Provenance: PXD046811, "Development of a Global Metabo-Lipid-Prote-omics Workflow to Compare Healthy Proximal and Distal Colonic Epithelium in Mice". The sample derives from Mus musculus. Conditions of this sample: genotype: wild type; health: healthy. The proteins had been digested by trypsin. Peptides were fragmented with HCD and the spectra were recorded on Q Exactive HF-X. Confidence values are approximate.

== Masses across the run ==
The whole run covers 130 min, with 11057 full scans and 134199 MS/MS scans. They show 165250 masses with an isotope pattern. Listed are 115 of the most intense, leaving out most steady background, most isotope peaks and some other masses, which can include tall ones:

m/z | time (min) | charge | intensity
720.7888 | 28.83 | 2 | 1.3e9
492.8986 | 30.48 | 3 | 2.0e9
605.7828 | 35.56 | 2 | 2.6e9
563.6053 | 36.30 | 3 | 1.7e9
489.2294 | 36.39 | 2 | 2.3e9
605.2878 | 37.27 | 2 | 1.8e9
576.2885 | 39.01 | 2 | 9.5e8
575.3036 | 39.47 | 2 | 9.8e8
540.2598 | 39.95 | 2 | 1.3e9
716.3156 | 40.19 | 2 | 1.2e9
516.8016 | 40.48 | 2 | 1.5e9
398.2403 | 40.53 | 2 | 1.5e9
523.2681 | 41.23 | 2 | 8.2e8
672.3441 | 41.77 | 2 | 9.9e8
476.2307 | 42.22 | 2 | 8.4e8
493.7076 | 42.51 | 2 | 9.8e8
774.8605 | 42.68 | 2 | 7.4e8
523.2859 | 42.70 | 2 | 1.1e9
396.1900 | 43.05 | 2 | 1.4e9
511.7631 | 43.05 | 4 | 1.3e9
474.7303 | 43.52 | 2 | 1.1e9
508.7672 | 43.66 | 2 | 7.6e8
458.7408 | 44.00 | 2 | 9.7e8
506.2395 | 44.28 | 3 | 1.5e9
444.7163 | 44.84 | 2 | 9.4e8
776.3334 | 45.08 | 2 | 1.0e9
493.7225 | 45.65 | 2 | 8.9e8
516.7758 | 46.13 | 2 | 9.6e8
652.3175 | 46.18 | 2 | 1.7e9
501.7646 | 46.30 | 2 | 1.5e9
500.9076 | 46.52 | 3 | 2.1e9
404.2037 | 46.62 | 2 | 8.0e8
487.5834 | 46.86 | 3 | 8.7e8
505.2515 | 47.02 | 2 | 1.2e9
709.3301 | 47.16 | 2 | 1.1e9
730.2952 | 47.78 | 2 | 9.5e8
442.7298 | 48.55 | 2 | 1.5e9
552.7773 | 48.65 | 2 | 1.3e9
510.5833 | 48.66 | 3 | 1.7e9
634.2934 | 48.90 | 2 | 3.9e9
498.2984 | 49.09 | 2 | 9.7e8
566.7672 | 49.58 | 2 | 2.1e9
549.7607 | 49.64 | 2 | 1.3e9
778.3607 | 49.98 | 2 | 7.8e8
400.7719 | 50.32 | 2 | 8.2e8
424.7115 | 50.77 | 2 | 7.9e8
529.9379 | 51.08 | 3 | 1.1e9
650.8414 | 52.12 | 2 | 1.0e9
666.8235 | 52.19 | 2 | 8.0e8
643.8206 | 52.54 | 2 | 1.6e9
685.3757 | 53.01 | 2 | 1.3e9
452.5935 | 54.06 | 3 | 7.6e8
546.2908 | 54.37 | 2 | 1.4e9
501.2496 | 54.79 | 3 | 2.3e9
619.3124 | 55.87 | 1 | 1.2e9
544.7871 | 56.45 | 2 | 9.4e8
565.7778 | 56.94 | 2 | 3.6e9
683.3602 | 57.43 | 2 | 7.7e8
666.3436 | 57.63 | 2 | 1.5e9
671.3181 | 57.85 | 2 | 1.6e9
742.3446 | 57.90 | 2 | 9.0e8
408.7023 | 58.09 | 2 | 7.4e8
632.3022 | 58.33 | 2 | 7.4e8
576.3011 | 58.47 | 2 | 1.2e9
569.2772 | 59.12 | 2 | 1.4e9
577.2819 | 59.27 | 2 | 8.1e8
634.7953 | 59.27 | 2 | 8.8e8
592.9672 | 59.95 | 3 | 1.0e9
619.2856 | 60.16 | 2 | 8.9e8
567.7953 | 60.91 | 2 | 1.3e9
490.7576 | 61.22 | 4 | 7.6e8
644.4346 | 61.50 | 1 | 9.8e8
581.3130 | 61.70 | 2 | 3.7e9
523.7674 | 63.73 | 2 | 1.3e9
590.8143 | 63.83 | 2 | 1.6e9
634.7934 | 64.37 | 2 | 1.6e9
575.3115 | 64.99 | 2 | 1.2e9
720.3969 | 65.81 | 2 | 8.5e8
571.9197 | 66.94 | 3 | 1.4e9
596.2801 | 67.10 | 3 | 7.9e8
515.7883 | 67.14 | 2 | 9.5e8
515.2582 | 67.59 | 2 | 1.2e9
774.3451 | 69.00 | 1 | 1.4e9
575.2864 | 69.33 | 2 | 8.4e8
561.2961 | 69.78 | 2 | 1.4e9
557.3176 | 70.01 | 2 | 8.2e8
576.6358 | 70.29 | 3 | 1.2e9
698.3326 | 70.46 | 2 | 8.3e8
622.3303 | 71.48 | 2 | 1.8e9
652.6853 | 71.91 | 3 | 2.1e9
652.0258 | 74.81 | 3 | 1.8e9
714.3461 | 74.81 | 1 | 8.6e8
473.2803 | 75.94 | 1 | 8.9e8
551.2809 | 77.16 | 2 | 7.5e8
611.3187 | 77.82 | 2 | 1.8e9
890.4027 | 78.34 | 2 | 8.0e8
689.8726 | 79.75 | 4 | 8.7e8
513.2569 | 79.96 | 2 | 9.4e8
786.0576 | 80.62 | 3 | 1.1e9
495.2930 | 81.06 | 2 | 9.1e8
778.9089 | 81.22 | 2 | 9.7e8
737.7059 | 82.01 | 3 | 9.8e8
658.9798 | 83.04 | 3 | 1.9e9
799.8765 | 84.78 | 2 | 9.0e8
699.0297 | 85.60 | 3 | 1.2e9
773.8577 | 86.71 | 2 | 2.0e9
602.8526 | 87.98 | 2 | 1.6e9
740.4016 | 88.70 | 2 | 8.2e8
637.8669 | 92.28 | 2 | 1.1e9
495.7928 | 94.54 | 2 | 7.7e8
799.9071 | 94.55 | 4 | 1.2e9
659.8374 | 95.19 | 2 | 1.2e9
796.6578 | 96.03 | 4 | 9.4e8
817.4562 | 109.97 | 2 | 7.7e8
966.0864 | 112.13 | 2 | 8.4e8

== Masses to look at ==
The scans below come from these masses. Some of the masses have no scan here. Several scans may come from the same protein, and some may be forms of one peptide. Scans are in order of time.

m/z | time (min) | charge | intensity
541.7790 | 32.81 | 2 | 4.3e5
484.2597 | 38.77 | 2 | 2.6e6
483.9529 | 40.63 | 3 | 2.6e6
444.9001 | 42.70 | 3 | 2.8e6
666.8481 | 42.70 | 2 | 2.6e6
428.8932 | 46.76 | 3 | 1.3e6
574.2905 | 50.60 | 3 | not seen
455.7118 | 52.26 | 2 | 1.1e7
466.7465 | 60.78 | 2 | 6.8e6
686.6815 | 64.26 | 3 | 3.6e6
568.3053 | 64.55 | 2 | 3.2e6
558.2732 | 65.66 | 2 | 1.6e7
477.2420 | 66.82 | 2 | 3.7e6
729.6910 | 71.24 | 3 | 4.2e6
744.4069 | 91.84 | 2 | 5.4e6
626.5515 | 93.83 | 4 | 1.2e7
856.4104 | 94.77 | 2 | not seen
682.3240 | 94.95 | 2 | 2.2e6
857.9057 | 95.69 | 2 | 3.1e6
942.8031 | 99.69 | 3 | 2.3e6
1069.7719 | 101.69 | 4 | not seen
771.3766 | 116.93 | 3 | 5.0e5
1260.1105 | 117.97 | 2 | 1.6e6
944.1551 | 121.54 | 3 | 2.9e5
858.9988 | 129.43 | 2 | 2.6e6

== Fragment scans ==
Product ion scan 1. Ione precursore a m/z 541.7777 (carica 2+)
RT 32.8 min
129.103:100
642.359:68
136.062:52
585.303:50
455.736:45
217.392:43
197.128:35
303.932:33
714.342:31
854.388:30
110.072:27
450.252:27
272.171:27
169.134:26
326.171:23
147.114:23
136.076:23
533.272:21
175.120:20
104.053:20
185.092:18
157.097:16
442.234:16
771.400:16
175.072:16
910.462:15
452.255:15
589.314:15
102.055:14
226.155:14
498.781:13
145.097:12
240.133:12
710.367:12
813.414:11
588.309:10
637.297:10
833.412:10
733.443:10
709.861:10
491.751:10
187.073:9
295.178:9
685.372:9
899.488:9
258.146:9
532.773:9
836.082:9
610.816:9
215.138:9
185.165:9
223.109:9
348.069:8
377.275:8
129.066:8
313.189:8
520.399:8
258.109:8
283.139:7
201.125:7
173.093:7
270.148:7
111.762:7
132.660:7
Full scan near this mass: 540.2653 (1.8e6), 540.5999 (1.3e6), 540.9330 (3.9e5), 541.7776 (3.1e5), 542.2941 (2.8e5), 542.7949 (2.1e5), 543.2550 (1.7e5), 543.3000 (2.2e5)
Matched peaks: 175.120 -> y1 | 585.303 -> y5 | 714.342 -> y6 | 813.414 -> y7 | 910.462 -> y8 | 455.736 -> y8²⁺ | 173.093 -> b2 | 270.148 -> b3 | 145.097 -> a2 | 532.773 -> precursor-H2O²⁺ | 533.272 -> precursor-NH3²⁺ | 102.055 -> imm. E
Interpretation: TAPVEPSPER, 99%

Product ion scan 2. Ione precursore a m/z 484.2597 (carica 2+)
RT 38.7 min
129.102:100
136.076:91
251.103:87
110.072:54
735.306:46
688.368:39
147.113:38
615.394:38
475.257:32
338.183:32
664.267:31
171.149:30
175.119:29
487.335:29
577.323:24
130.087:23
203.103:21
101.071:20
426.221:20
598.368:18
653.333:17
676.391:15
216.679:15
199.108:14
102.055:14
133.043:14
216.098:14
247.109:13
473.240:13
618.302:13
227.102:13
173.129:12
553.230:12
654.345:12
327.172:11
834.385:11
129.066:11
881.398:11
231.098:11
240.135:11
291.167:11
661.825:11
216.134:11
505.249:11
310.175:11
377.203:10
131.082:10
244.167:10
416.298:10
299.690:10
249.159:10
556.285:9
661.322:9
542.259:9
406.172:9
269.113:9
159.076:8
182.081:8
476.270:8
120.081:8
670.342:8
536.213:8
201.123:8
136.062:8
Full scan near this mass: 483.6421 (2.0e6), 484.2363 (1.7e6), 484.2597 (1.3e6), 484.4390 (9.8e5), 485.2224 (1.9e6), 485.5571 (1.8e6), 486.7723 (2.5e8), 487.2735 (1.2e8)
Matched peaks: 147.113 -> y1 | 377.203 -> y3 | 476.270 -> y4 | 577.323 -> y5 | 676.391 -> y6 | 129.102 -> y1-H2O | 130.087 -> y1-NH3 | 101.071 -> a1 | 475.257 -> precursor-H2O²⁺ | 102.055 -> imm. E | 136.076 -> imm. Y
Interpretation: QYVTVTEK, 99%

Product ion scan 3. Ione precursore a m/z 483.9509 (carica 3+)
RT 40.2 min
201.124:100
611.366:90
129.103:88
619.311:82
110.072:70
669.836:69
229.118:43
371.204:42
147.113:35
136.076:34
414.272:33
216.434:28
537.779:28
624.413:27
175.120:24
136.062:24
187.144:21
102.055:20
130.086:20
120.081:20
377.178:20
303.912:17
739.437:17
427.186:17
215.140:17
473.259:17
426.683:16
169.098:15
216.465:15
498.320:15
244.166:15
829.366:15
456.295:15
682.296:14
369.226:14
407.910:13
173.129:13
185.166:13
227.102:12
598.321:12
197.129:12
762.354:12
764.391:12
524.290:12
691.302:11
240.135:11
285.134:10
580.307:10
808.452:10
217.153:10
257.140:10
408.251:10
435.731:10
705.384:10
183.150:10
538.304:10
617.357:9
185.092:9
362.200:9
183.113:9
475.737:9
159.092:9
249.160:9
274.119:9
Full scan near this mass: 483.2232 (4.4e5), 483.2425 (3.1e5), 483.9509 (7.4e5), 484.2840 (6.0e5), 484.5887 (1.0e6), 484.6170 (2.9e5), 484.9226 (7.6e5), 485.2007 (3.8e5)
Matched peaks: 147.113 -> y1 | 414.272 -> y4 | 624.413 -> y6 | 739.437 -> y7 | 498.320 -> y9²⁺ | 611.366 -> y11²⁺ | 407.910 -> y11³⁺ | 229.118 -> b2 | 129.103 -> y1-H2O | 130.086 -> y1-NH3 | 201.124 -> a2 | 598.321 -> int(PEKKD) | 102.055 -> imm. E
Interpretation: VEPEKKDPLPAVK, 99%

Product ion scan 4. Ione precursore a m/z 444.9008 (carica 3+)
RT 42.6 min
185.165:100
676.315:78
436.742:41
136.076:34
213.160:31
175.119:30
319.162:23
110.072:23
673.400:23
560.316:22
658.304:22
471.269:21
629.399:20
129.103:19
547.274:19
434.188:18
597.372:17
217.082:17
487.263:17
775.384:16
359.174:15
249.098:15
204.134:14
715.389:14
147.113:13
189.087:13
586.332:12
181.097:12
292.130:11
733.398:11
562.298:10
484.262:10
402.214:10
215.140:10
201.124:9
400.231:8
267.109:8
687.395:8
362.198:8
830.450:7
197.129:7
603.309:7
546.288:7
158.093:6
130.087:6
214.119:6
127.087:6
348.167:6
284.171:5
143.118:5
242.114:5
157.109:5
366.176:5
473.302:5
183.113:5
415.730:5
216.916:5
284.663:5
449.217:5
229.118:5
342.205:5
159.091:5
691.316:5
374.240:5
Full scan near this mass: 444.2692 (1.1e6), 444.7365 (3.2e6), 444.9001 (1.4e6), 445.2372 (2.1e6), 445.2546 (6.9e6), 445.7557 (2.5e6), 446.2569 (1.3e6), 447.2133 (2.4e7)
Matched peaks: 175.119 -> y1 | 400.231 -> y4 | 487.263 -> y5 | 586.332 -> y6 | 362.198 -> y7²⁺ | 484.262 -> y9²⁺ | 267.109 -> b2 | 366.176 -> b3 | 157.109 -> y1-H2O | 158.093 -> y1-NH3 | 284.663 -> y6-H2O²⁺ | 249.098 -> b2-H2O | 348.167 -> b3-H2O | 110.072 -> imm. H
Interpretation: EHVPFHVSPGAR, 99%

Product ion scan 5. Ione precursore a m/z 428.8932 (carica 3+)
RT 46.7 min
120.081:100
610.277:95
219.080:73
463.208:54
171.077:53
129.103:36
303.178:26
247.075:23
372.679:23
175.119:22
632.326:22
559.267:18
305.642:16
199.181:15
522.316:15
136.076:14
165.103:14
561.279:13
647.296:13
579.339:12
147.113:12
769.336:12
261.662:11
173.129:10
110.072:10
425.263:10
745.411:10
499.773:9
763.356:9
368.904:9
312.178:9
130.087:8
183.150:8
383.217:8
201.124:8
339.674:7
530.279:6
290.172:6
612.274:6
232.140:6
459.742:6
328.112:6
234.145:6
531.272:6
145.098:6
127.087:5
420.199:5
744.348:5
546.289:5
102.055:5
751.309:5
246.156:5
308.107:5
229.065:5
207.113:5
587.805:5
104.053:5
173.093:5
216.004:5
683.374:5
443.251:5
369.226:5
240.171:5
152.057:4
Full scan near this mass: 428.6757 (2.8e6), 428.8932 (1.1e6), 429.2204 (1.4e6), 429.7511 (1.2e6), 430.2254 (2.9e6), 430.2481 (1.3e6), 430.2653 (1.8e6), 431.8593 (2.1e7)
Matched peaks: 175.119 -> y1 | 312.178 -> y2 | 425.263 -> y3 | 522.316 -> y4 | 261.662 -> y4²⁺ | 579.339 -> y5 | 290.172 -> y5²⁺ | 559.267 -> b4 | 763.356 -> b6 | 127.087 -> b2-NH3²⁺ | 531.272 -> a4 | 102.055 -> imm. E | 110.072 -> imm. H | 120.081 -> imm. F
Interpretation: LRC[+57.0215]EFGPLHR, 99%

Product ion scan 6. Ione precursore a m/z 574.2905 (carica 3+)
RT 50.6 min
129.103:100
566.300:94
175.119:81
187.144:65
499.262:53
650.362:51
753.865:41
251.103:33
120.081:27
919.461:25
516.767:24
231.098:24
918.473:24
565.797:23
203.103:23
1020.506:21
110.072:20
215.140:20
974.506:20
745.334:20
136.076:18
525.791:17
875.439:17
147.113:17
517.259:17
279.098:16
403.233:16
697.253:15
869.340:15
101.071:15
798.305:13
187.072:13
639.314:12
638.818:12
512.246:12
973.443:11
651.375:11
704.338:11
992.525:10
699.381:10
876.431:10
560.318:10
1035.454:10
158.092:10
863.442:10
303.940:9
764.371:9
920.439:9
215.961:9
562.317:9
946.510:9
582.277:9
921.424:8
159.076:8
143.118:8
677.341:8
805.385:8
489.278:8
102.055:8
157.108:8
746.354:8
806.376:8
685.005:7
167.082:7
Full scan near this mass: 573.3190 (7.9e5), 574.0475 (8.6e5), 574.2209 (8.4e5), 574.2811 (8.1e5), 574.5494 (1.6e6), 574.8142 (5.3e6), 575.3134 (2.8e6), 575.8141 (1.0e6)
Matched peaks: 175.119 -> y1 | 489.278 -> y4 | 560.318 -> y5 | 1035.454 -> y9 | 582.277 -> y10²⁺ | 638.818 -> y11²⁺ | 753.865 -> y13²⁺ | 215.140 -> b2 | 157.108 -> y1-H2O | 158.092 -> y1-NH3 | 187.144 -> a2 | 102.055 -> imm. E | 639.314 -> y11²⁺ 13C
Interpretation: TLTELKDDMNAEGKR, 99%
Looks chimeric with: RLNDFASAVR [z=2] - 499.262 -> b4 | 650.362 -> y6 | 875.439 -> b8 | 974.506 -> b9

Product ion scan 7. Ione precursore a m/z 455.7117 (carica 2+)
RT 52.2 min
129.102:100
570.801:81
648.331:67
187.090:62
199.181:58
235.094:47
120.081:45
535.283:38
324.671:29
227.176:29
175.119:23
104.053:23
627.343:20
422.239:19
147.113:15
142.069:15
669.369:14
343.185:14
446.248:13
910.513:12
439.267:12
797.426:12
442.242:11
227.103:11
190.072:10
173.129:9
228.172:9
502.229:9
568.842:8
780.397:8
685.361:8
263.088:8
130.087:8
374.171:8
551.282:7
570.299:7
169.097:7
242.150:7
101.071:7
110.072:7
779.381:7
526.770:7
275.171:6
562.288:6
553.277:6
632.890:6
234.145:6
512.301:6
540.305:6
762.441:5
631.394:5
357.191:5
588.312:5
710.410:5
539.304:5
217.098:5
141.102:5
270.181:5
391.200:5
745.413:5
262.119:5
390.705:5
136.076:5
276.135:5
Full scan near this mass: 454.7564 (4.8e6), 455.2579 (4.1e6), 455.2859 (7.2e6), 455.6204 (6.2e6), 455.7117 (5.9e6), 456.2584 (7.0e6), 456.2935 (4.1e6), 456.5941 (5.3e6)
Matched peaks: 147.113 -> y1 | 275.171 -> y2 | 422.239 -> y3 | 551.282 -> y4 | 648.331 -> y5 | 324.671 -> y5²⁺ | 779.381 -> y6 | 263.088 -> b2 | 129.102 -> y1-H2O | 130.087 -> y1-NH3 | 235.094 -> a2 | 374.171 -> int(PEF) | 502.229 -> int(PEFQ) | 101.071 -> imm. Q | 104.053 -> imm. M | 120.081 -> imm. F
Interpretation: MMPEFQK, 99%

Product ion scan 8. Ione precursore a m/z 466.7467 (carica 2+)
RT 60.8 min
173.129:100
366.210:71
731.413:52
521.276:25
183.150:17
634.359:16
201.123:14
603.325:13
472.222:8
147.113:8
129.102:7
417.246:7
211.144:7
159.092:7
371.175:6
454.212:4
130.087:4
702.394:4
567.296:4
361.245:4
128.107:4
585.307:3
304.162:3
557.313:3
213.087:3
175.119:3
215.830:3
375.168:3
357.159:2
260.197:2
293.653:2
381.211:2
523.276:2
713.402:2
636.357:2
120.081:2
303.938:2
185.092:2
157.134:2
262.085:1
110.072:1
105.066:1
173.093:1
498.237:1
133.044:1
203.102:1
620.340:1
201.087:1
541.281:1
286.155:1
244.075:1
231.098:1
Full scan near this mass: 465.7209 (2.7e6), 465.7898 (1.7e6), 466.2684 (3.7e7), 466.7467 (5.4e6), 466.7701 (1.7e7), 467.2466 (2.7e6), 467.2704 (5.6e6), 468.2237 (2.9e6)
Matched peaks: 175.119 -> y1 | 304.162 -> y2 | 417.246 -> y3 | 603.325 -> y4 | 702.394 -> y5 | 231.098 -> b2 | 286.155 -> y2-H2O | 293.653 -> y4-NH3²⁺ | 213.087 -> b2-H2O | 498.237 -> b4-H2O | 203.102 -> a2 | 159.092 -> imm. W
Interpretation: ETVWLER, 90%

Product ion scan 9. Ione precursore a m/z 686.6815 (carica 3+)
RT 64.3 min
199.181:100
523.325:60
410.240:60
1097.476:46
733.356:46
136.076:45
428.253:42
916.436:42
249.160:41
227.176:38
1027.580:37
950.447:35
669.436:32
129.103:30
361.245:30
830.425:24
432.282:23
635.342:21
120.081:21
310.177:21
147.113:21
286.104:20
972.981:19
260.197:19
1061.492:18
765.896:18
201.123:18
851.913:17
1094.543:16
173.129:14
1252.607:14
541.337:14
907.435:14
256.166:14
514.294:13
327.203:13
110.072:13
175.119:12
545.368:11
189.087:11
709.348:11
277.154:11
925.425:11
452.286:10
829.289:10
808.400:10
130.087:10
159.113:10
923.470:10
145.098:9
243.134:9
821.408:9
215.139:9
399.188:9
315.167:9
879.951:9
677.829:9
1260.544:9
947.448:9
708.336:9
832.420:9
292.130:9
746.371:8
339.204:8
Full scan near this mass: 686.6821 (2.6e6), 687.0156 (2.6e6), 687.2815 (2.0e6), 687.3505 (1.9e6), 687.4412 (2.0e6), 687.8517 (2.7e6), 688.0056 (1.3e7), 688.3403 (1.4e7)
Matched peaks: nothing assigned
Interpretation: no confident match

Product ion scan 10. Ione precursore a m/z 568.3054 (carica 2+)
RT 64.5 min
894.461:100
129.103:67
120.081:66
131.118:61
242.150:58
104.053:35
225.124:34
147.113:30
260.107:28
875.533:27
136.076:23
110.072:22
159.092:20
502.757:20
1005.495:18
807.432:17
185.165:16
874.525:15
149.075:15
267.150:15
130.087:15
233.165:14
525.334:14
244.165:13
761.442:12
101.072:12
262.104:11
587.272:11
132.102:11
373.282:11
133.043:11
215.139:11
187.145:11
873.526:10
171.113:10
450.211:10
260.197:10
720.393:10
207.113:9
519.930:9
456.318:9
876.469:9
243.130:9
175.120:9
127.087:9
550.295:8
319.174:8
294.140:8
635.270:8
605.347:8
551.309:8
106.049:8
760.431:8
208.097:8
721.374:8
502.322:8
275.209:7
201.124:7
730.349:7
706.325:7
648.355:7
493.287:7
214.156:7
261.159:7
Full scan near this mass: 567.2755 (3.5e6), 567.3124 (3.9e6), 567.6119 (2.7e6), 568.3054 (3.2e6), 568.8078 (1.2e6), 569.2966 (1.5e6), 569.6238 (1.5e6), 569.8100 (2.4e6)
Matched peaks: 147.113 -> y1 | 260.197 -> y2 | 373.282 -> y3 | 502.322 -> y4 | 720.393 -> y6 | 807.432 -> y7 | 894.461 -> y8 | 242.150 -> b2 | 129.103 -> y1-H2O | 130.087 -> y1-NH3 | 1005.495 -> y9-NH3 | 502.757 -> y9-H2O²⁺ | 225.124 -> b2-NH3 | 214.156 -> a2 | 262.104 -> int(SSS) | 101.072 -> imm. Q | 104.053 -> imm. M
Interpretation: LQSSSMELLK, 99%

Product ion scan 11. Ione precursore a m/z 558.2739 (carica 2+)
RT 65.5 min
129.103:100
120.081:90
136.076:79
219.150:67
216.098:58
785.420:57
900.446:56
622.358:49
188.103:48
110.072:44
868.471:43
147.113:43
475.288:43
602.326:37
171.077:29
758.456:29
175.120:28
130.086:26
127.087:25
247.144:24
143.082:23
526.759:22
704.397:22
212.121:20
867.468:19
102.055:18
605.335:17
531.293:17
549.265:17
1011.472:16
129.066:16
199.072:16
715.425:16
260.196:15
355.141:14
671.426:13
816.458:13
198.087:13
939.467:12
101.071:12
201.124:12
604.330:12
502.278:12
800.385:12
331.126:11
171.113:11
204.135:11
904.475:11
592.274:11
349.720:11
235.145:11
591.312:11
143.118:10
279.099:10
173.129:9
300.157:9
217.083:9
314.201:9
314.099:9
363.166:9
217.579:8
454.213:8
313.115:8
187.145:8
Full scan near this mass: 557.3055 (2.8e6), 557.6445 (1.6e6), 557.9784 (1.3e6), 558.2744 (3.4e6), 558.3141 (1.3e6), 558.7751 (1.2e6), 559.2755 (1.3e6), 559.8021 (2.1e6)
Matched peaks: 147.113 -> y1 | 260.196 -> y2 | 475.288 -> y4 | 622.358 -> y5 | 785.420 -> y6 | 900.446 -> y7 | 216.098 -> b2 | 331.126 -> b3 | 129.103 -> y1-H2O | 130.086 -> y1-NH3 | 605.335 -> y5-NH3 | 198.087 -> b2-H2O | 199.072 -> b2-NH3 | 313.115 -> b3-H2O | 314.099 -> b3-NH3 | 188.103 -> a2 | 549.265 -> precursor-H2O²⁺ | 217.083 -> int(TD) | 279.099 -> int(DY) | 363.166 -> int(FSQ) | 101.071 -> imm. Q | 120.081 -> imm. F | 136.076 -> imm. Y
Interpretation: NTDYFSQLK, 99%

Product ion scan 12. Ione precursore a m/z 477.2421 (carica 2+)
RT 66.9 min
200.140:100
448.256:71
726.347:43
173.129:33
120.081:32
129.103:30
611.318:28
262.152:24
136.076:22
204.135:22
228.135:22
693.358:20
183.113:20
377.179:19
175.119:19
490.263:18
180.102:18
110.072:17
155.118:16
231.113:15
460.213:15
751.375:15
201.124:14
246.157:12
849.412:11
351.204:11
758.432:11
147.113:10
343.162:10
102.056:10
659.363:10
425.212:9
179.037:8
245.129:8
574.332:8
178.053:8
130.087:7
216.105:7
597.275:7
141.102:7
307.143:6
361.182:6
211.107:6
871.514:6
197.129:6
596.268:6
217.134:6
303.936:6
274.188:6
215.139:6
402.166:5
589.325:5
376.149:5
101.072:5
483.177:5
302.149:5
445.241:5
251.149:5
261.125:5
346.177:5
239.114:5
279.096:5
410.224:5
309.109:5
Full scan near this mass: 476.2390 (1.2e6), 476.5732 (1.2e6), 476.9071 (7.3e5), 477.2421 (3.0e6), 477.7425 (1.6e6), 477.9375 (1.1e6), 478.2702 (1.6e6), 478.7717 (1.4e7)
Matched peaks: 147.113 -> y1 | 204.135 -> y2 | 351.204 -> y3 | 448.256 -> y4 | 611.318 -> y5 | 726.347 -> y6 | 228.135 -> b2 | 343.162 -> b3 | 129.103 -> y1-H2O | 130.087 -> y1-NH3 | 211.107 -> b2-NH3 | 200.140 -> a2 | 217.134 -> int(PF-CO) | 245.129 -> int(PF) | 261.125 -> int(YP) | 279.096 -> int(DY) | 302.149 -> int(PFG) | 376.149 -> int(DYP) | 120.081 -> imm. F | 136.076 -> imm. Y
Interpretation: NLDYPFGK, 99%

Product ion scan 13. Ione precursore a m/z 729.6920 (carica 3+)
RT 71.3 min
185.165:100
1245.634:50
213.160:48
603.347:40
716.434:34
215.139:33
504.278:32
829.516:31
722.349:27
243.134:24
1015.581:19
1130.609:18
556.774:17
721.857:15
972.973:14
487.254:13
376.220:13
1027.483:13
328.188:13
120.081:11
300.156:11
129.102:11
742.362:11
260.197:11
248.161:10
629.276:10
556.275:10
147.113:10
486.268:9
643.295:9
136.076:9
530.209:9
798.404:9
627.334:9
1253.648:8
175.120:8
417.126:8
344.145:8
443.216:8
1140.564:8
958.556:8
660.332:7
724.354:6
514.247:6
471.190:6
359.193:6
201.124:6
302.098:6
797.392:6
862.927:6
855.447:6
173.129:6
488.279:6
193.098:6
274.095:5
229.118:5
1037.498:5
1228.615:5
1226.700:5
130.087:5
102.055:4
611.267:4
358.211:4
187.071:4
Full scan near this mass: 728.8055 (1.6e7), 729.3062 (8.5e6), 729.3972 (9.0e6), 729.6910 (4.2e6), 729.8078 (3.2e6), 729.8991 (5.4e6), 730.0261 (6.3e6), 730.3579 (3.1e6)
Matched peaks: 147.113 -> y1 | 488.279 -> y5 | 660.332 -> y7 | 797.392 -> y8 | 1027.483 -> y10 | 514.247 -> y10²⁺ | 1140.564 -> y11 | 1253.648 -> y12 | 627.334 -> y12²⁺ | 798.404 -> y15²⁺ | 862.927 -> y16²⁺ | 972.973 -> y18²⁺ | 1037.498 -> y19²⁺ | 243.134 -> b2 | 300.156 -> b3 | 129.102 -> y1-H2O | 130.087 -> y1-NH3 | 215.139 -> a2 | 102.055 -> imm. E | 136.076 -> imm. Y
Interpretation: IEGYEDQVLITEHGDLGNGK, 99%

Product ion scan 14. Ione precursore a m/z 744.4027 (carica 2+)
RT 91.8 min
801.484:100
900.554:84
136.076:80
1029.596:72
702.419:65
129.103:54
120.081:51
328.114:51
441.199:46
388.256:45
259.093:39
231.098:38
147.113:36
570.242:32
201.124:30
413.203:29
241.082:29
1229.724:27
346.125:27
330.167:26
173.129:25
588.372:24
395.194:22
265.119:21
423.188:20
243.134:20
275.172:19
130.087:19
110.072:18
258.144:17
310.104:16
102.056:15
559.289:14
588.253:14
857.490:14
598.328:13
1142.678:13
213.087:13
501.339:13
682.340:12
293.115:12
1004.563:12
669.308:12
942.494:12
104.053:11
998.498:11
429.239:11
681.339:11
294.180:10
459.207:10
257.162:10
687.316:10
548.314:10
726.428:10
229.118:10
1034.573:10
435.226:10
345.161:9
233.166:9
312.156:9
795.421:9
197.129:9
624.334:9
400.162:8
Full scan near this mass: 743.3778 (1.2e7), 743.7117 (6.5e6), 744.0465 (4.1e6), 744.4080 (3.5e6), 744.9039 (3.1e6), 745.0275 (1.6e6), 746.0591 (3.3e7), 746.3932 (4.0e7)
Matched peaks: 147.113 -> y1 | 275.172 -> y2 | 388.256 -> y3 | 501.339 -> y4 | 588.372 -> y5 | 702.419 -> y6 | 801.484 -> y7 | 900.554 -> y8 | 1029.596 -> y9 | 1142.678 -> y10 | 259.093 -> b2 | 346.125 -> b3 | 459.207 -> b4 | 588.253 -> b5 | 687.316 -> b6 | 129.103 -> y1-H2O | 130.087 -> y1-NH3 | 257.162 -> y2-H2O | 258.144 -> y2-NH3 | 241.082 -> b2-H2O | 328.114 -> b3-H2O | 441.199 -> b4-H2O | 570.242 -> b5-H2O | 669.308 -> b6-H2O | 102.056 -> a1 | 231.098 -> a2 | 173.129 -> int(SL-CO) | 201.124 -> int(SL) | 229.118 -> int(EV) | 243.134 -> int(LE) | 312.156 -> int(ESL-H2O) | 330.167 -> int(ESL)
Interpretation: EESLEVVNSILQK, 99%

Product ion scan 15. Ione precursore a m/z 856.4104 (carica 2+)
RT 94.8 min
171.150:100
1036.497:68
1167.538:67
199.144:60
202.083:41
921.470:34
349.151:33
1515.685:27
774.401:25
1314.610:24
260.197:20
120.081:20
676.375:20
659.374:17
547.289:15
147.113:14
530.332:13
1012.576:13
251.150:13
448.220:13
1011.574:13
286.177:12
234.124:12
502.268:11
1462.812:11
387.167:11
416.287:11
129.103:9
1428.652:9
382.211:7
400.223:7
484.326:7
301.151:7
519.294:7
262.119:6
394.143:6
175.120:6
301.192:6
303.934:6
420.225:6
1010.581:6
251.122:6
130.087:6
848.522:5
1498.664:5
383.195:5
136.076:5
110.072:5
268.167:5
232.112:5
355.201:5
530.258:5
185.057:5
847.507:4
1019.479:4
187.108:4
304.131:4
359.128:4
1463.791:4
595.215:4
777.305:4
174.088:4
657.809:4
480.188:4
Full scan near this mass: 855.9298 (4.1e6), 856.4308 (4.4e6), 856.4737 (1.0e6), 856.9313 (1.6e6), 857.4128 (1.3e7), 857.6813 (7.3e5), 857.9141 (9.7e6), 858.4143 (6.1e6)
Matched peaks: nothing assigned
Interpretation: no confident match

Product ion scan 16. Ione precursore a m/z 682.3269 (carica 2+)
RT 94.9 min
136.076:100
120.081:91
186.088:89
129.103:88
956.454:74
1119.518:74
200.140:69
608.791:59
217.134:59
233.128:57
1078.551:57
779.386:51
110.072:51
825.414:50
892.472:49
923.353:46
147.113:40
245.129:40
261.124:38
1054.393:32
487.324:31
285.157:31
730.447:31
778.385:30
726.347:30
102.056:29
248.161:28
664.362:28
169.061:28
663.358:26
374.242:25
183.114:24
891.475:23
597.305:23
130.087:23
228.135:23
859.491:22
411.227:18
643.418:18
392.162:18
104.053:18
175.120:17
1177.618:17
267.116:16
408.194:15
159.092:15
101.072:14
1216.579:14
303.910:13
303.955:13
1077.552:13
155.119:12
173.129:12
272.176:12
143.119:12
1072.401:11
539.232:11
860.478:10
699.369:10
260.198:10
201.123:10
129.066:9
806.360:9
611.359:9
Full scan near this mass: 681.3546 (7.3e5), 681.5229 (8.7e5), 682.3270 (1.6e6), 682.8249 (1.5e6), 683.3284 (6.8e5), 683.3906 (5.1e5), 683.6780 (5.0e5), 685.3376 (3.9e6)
Matched peaks: 147.113 -> y1 | 248.161 -> y2 | 411.227 -> y3 | 597.305 -> y4 | 726.347 -> y5 | 825.414 -> y6 | 956.454 -> y7 | 1119.518 -> y8 | 1216.579 -> y9 | 608.791 -> y9²⁺ | 245.129 -> b2 | 408.194 -> b3 | 539.232 -> b4 | 129.103 -> y1-H2O | 130.087 -> y1-NH3 | 217.134 -> a2 | 392.162 -> int(PYM) | 806.360 -> int(PYMVEW) | 102.056 -> imm. E | 104.053 -> imm. M | 120.081 -> imm. F | 136.076 -> imm. Y | 159.092 -> imm. W
Interpretation: FPYMVEWYTK, 99%

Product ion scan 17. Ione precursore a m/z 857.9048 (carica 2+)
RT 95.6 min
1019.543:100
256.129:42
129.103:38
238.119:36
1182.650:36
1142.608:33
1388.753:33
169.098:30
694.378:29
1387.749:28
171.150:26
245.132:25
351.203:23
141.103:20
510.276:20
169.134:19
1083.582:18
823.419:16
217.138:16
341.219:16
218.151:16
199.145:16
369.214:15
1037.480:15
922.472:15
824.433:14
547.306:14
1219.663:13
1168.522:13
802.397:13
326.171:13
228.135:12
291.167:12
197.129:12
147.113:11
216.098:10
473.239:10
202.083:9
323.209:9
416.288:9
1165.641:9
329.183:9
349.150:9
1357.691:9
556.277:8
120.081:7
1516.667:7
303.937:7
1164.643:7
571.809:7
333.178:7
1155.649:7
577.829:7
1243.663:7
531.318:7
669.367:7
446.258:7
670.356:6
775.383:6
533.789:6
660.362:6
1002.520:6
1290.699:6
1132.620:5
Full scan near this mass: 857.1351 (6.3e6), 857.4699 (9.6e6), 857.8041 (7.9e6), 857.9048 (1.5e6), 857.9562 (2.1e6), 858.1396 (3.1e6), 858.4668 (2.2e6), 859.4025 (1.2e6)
Matched peaks: 147.113 -> y1 | 416.288 -> y4 | 531.318 -> y5 | 660.362 -> y6 | 775.383 -> y7 | 1037.480 -> y9 | 1168.522 -> y10 | 1516.667 -> y13 | 199.145 -> b2 | 129.103 -> y1-H2O | 171.150 -> a2 | 120.081 -> imm. F
Interpretation: VVSNFMDFDEN[+0.9840]GVLK, 90%

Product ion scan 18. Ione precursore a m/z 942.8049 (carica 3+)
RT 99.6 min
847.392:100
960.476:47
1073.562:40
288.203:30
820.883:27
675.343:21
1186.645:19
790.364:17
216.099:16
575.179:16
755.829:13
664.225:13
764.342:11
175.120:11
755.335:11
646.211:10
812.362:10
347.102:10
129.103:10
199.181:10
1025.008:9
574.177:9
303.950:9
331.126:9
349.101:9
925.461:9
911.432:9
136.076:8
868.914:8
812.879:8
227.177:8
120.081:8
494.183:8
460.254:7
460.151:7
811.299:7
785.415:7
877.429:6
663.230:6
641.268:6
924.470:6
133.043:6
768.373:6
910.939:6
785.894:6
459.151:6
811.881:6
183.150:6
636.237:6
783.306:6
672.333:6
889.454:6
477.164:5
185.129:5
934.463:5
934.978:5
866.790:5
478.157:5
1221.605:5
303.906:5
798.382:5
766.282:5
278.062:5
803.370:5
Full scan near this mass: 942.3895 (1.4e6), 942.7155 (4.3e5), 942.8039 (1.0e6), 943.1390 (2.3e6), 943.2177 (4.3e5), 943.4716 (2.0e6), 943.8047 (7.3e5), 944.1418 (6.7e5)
Matched peaks: 175.120 -> y1 | 288.203 -> y2 | 460.254 -> y4 | 675.343 -> y6 | 790.364 -> y7 | 847.392 -> y8 | 960.476 -> y9 | 1073.562 -> y10 | 1186.645 -> y11 | 216.099 -> b2 | 331.126 -> b3 | 764.342 -> b13²⁺ | 820.883 -> b14²⁺ | 877.429 -> b15²⁺ | 477.164 -> b4-NH3 | 755.335 -> b13-H2O²⁺ | 755.829 -> b13-NH3²⁺ | 811.881 -> b14-H2O²⁺ | 812.362 -> b14-NH3²⁺ | 868.914 -> b15-NH3²⁺ | 925.461 -> b16-NH3²⁺ | 199.181 -> int(II-CO) | 227.177 -> int(II) | 120.081 -> imm. F | 136.076 -> imm. Y
Interpretation: NTDYFSQLKDNSNIILLGDSQGDLR, 99%

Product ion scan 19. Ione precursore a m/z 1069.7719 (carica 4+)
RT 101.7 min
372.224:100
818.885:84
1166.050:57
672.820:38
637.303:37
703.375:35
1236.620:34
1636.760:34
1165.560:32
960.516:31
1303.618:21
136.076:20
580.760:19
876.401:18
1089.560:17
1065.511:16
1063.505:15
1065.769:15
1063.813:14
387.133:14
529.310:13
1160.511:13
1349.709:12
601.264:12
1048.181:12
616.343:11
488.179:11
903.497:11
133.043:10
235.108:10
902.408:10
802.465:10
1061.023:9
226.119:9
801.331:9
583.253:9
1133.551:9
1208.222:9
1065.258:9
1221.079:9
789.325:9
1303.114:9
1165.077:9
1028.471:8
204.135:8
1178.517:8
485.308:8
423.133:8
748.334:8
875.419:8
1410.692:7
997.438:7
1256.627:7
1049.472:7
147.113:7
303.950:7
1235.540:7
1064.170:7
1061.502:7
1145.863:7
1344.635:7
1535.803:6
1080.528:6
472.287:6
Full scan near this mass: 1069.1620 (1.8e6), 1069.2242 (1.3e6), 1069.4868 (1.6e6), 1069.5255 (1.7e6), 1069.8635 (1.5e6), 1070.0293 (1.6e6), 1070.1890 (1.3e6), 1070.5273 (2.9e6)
Matched peaks: 147.113 -> y1 | 204.135 -> y2 | 1028.471 -> y10 | 1256.627 -> y23²⁺ | 1160.511 -> b11 | 580.760 -> b11²⁺ | 637.303 -> b12²⁺ | 1236.620 -> y12-H2O | 1065.258 -> precursor-H2O⁴⁺ | 1065.511 -> precursor-NH3⁴⁺ | 136.076 -> imm. Y | 1065.769 -> precursor-NH3⁴⁺ 13C
Interpretation: EGAAHAFAQYNLDQFTPVKIEGYEDQVLITEHGDLGN[+0.9840]GK, 45%

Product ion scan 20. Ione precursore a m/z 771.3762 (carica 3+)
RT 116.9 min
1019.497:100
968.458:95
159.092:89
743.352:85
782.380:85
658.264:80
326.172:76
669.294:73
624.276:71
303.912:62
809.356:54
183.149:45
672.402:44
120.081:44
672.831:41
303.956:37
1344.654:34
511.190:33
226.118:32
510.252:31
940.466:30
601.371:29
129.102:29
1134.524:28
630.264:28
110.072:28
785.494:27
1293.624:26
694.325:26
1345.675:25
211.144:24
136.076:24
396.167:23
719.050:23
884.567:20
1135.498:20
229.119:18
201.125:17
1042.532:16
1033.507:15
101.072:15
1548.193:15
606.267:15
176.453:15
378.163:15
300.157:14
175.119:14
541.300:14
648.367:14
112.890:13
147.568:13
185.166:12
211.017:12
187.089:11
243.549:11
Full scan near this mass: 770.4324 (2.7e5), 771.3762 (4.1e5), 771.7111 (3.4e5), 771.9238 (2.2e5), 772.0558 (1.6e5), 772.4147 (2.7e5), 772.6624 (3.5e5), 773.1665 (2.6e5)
Matched peaks: 175.119 -> y1 | 694.325 -> y5 | 809.356 -> y6 | 1019.497 -> y8 | 510.252 -> y8²⁺ | 1134.524 -> y9 | 1344.654 -> y11 | 672.831 -> y11²⁺ | 669.294 -> b7 | 782.380 -> b8 | 968.458 -> b9 | 1293.624 -> b12 | 940.466 -> a9 | 226.118 -> int(GPA) | 300.157 -> int(ADI) | 326.172 -> int(PLD) | 120.081 -> imm. F | 159.092 -> imm. W
Interpretation: DRGGPADIWPLDPLN[+0.9840]GEWFR, 90%

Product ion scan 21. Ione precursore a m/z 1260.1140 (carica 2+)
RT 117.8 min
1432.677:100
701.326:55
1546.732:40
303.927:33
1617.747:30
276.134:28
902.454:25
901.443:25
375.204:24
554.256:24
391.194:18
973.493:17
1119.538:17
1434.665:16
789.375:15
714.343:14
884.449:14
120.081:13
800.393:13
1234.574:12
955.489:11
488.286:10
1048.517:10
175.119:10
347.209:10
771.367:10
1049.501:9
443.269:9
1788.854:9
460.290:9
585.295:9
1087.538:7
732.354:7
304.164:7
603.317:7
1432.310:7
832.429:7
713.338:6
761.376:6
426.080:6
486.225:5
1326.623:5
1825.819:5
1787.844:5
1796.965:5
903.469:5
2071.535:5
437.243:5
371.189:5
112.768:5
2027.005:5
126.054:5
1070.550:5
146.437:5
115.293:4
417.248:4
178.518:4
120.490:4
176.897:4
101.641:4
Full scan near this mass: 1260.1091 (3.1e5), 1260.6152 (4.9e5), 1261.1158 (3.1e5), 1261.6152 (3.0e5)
Matched peaks: 175.119 -> y1 | 304.164 -> y2 | 391.194 -> y3 | 554.256 -> y4 | 701.326 -> y5 | 800.393 -> y6 | 901.443 -> y7 | 1048.517 -> y8 | 1119.538 -> y9 | 1234.574 -> y10 | 1432.677 -> y12 | 1546.732 -> y13 | 1617.747 -> y14 | 1787.844 -> y16 | 276.134 -> b3 | 375.204 -> b4 | 488.286 -> b5 | 603.317 -> b6 | 732.354 -> b7 | 789.375 -> b8 | 902.454 -> b9 | 973.493 -> b10 | 1087.538 -> b11 | 585.295 -> b6-H2O | 714.343 -> b7-H2O | 771.367 -> b8-H2O | 884.449 -> b9-H2O | 955.489 -> b10-H2O | 347.209 -> a4 | 460.290 -> a5 | 417.248 -> int(GFVL) | 120.081 -> imm. F | 1788.854 -> y16 13C
Interpretation: AGFVLDEGLANPTDAFTVFYSER, 99%

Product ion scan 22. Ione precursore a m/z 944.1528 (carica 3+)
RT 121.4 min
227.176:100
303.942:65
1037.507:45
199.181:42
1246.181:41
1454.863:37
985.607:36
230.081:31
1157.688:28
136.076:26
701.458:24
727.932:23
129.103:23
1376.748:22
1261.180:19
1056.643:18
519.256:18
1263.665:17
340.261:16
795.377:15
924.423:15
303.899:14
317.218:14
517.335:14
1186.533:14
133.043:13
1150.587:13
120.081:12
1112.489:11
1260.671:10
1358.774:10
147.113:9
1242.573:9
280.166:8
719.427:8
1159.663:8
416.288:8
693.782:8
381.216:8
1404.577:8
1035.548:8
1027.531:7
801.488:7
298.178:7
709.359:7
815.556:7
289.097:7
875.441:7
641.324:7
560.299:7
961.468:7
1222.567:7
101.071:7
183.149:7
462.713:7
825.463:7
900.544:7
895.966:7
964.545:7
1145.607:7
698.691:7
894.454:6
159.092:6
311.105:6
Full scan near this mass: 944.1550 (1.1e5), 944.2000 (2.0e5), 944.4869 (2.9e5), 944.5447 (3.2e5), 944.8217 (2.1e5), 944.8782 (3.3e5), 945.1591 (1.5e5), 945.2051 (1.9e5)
Compared with scan 14, the neutral mass is about 1342.65 Da heavier. Shared peaks include that scan's y1, y7 and y8.
Matched peaks: 147.113 -> y1 | 801.488 -> y7 | 900.544 -> y8 | 1358.774 -> y12 | 1159.663 -> y20²⁺ | 1260.671 -> y22²⁺ | 311.105 -> b2 | 129.103 -> y1-H2O | 101.071 -> imm. Q | 136.076 -> imm. Y | 1261.180 -> y22²⁺ 13C
Interpretation: YM[+15.9949]DSYDIVLVKEESLEVVNSILQK, 90%
Looks chimeric with: LLLPFADQHVEIPSLTAGNIALTVGLK [z=3] - 227.176 -> b2 | 317.218 -> y3 | 340.261 -> b3 | 416.288 -> y4 | 517.335 -> y5 | 701.458 -> y7 | 985.607 -> y10 | 1056.643 -> y11 | 1157.688 -> y12 | 1454.863 -> y15

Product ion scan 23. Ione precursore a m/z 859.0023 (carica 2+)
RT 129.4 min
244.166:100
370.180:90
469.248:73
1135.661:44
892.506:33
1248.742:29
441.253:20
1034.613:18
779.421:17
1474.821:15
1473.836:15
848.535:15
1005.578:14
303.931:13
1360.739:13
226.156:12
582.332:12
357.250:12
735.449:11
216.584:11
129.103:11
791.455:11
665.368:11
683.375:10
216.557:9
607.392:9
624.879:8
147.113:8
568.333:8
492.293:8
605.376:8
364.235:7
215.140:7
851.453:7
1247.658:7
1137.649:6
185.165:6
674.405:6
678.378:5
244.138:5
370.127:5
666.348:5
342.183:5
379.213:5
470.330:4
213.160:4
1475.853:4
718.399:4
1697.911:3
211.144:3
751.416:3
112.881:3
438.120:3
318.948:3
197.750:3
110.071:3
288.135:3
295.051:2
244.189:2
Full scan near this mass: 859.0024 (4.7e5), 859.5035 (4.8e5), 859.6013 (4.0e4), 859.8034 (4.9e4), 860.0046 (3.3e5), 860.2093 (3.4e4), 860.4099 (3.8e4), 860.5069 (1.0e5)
Matched peaks: 147.113 -> y1 | 244.166 -> y2 | 357.250 -> y3 | 470.330 -> y4 | 607.392 -> y5 | 735.449 -> y6 | 848.535 -> y7 | 1034.613 -> y8 | 1135.661 -> y9 | 568.333 -> y9²⁺ | 1248.742 -> y10 | 624.879 -> y10²⁺ | 674.405 -> y11²⁺ | 370.180 -> b3 | 469.248 -> b4 | 582.332 -> b5 | 683.375 -> b6 | 1247.658 -> b10 | 1360.739 -> b11 | 1473.836 -> b12 | 129.103 -> y1-H2O | 226.156 -> y2-H2O | 665.368 -> b6-H2O | 851.453 -> b7-H2O | 342.183 -> a3 | 441.253 -> a4 | 185.165 -> int(LV-CO) | 211.144 -> int(IP) | 213.160 -> int(LV) | 215.140 -> int(IT) | 288.135 -> int(TW) | 364.235 -> int(HLI) | 492.293 -> int(IQHL) | 110.071 -> imm. H
Interpretation: C[+39.9949]ILVITWIQHLIPK, 70%

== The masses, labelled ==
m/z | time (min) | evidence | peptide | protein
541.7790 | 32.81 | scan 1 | TAPVEPSPER | Cnst
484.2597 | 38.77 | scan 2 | QYVTVTEK | Trim31
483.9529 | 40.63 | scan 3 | VEPEKKDPLPAVK | Map7
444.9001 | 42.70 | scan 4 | EHVPFHVSPGAR | Map7
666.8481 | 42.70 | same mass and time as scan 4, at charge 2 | EHVPFHVSPGAR | Map7
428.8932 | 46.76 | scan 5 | LRC[+57.0215]EFGPLHR | Itga5
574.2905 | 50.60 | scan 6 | TLTELKDDMNAEGKR | Trim31
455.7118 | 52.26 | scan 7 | MMPEFQK | Nt5c3a
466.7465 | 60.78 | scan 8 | ETVWLER | Map7
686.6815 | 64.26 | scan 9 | no label | -
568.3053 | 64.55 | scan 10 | LQSSSMELLK | Trim31
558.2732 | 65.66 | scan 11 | NTDYFSQLK | Nt5c3a
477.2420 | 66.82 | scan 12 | NLDYPFGK | Naaa
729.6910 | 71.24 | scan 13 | IEGYEDQVLITEHGDLGNGK | Capza2
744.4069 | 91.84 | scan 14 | EESLEVVNSILQK | Nt5c3a
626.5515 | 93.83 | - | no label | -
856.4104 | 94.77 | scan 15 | no label | -
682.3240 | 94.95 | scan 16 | FPYMVEWYTK | Nt5c3a
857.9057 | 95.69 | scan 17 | VVSNFMDFDEN[+0.9840]GVLK | Nt5c3a
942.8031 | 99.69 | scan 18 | NTDYFSQLKDNSNIILLGDSQGDLR | Nt5c3a
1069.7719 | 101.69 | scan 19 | EGAAHAFAQYNLDQFTPVKIEGYEDQVLITEHGDLGN[+0.9840]GK (only a guess) | Capza2, if the peptide is right
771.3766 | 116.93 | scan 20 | DRGGPADIWPLDPLN[+0.9840]GEWFR | Naaa
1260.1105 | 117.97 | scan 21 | AGFVLDEGLANPTDAFTVFYSER | a variant or close relative of Acy1
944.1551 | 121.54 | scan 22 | YM[+15.9949]DSYDIVLVKEESLEVVNSILQK | Nt5c3a
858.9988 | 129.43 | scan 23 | C[+39.9949]ILVITWIQHLIPK (uncertain) | Psme2, if the peptide is right

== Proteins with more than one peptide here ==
- Scans 2, 6 and 10: 3 peptides of E3 ubiquitin-protein ligase TRIM31 (Trim31, Q8R0K2). These scans cover residues 215-222, 238-247 and 288-302 of its 507 residues.
- Scans 3, 4 and 8: 3 peptides of Ensconsin (Map7, O88735). These scans cover residues 85-91, 301-312 and 379-391 of its 730 residues.
- Scans 7, 11, 14, 16, 17, 18 and 22: 7 peptides of Cytosolic 5'-nucleotidase 3A (Nt5c3a, Q9D020). These scans cover residues 46-52, 141-150, 221-235, 254-278 and 306-329 of its 331 residues.
- Scans 12 and 20: 2 peptides of N-acylethanolamine-hydrolyzing acid amidase (Naaa, Q9D7V9). These scans cover residues 148-155 and 269-288 of its 362 residues.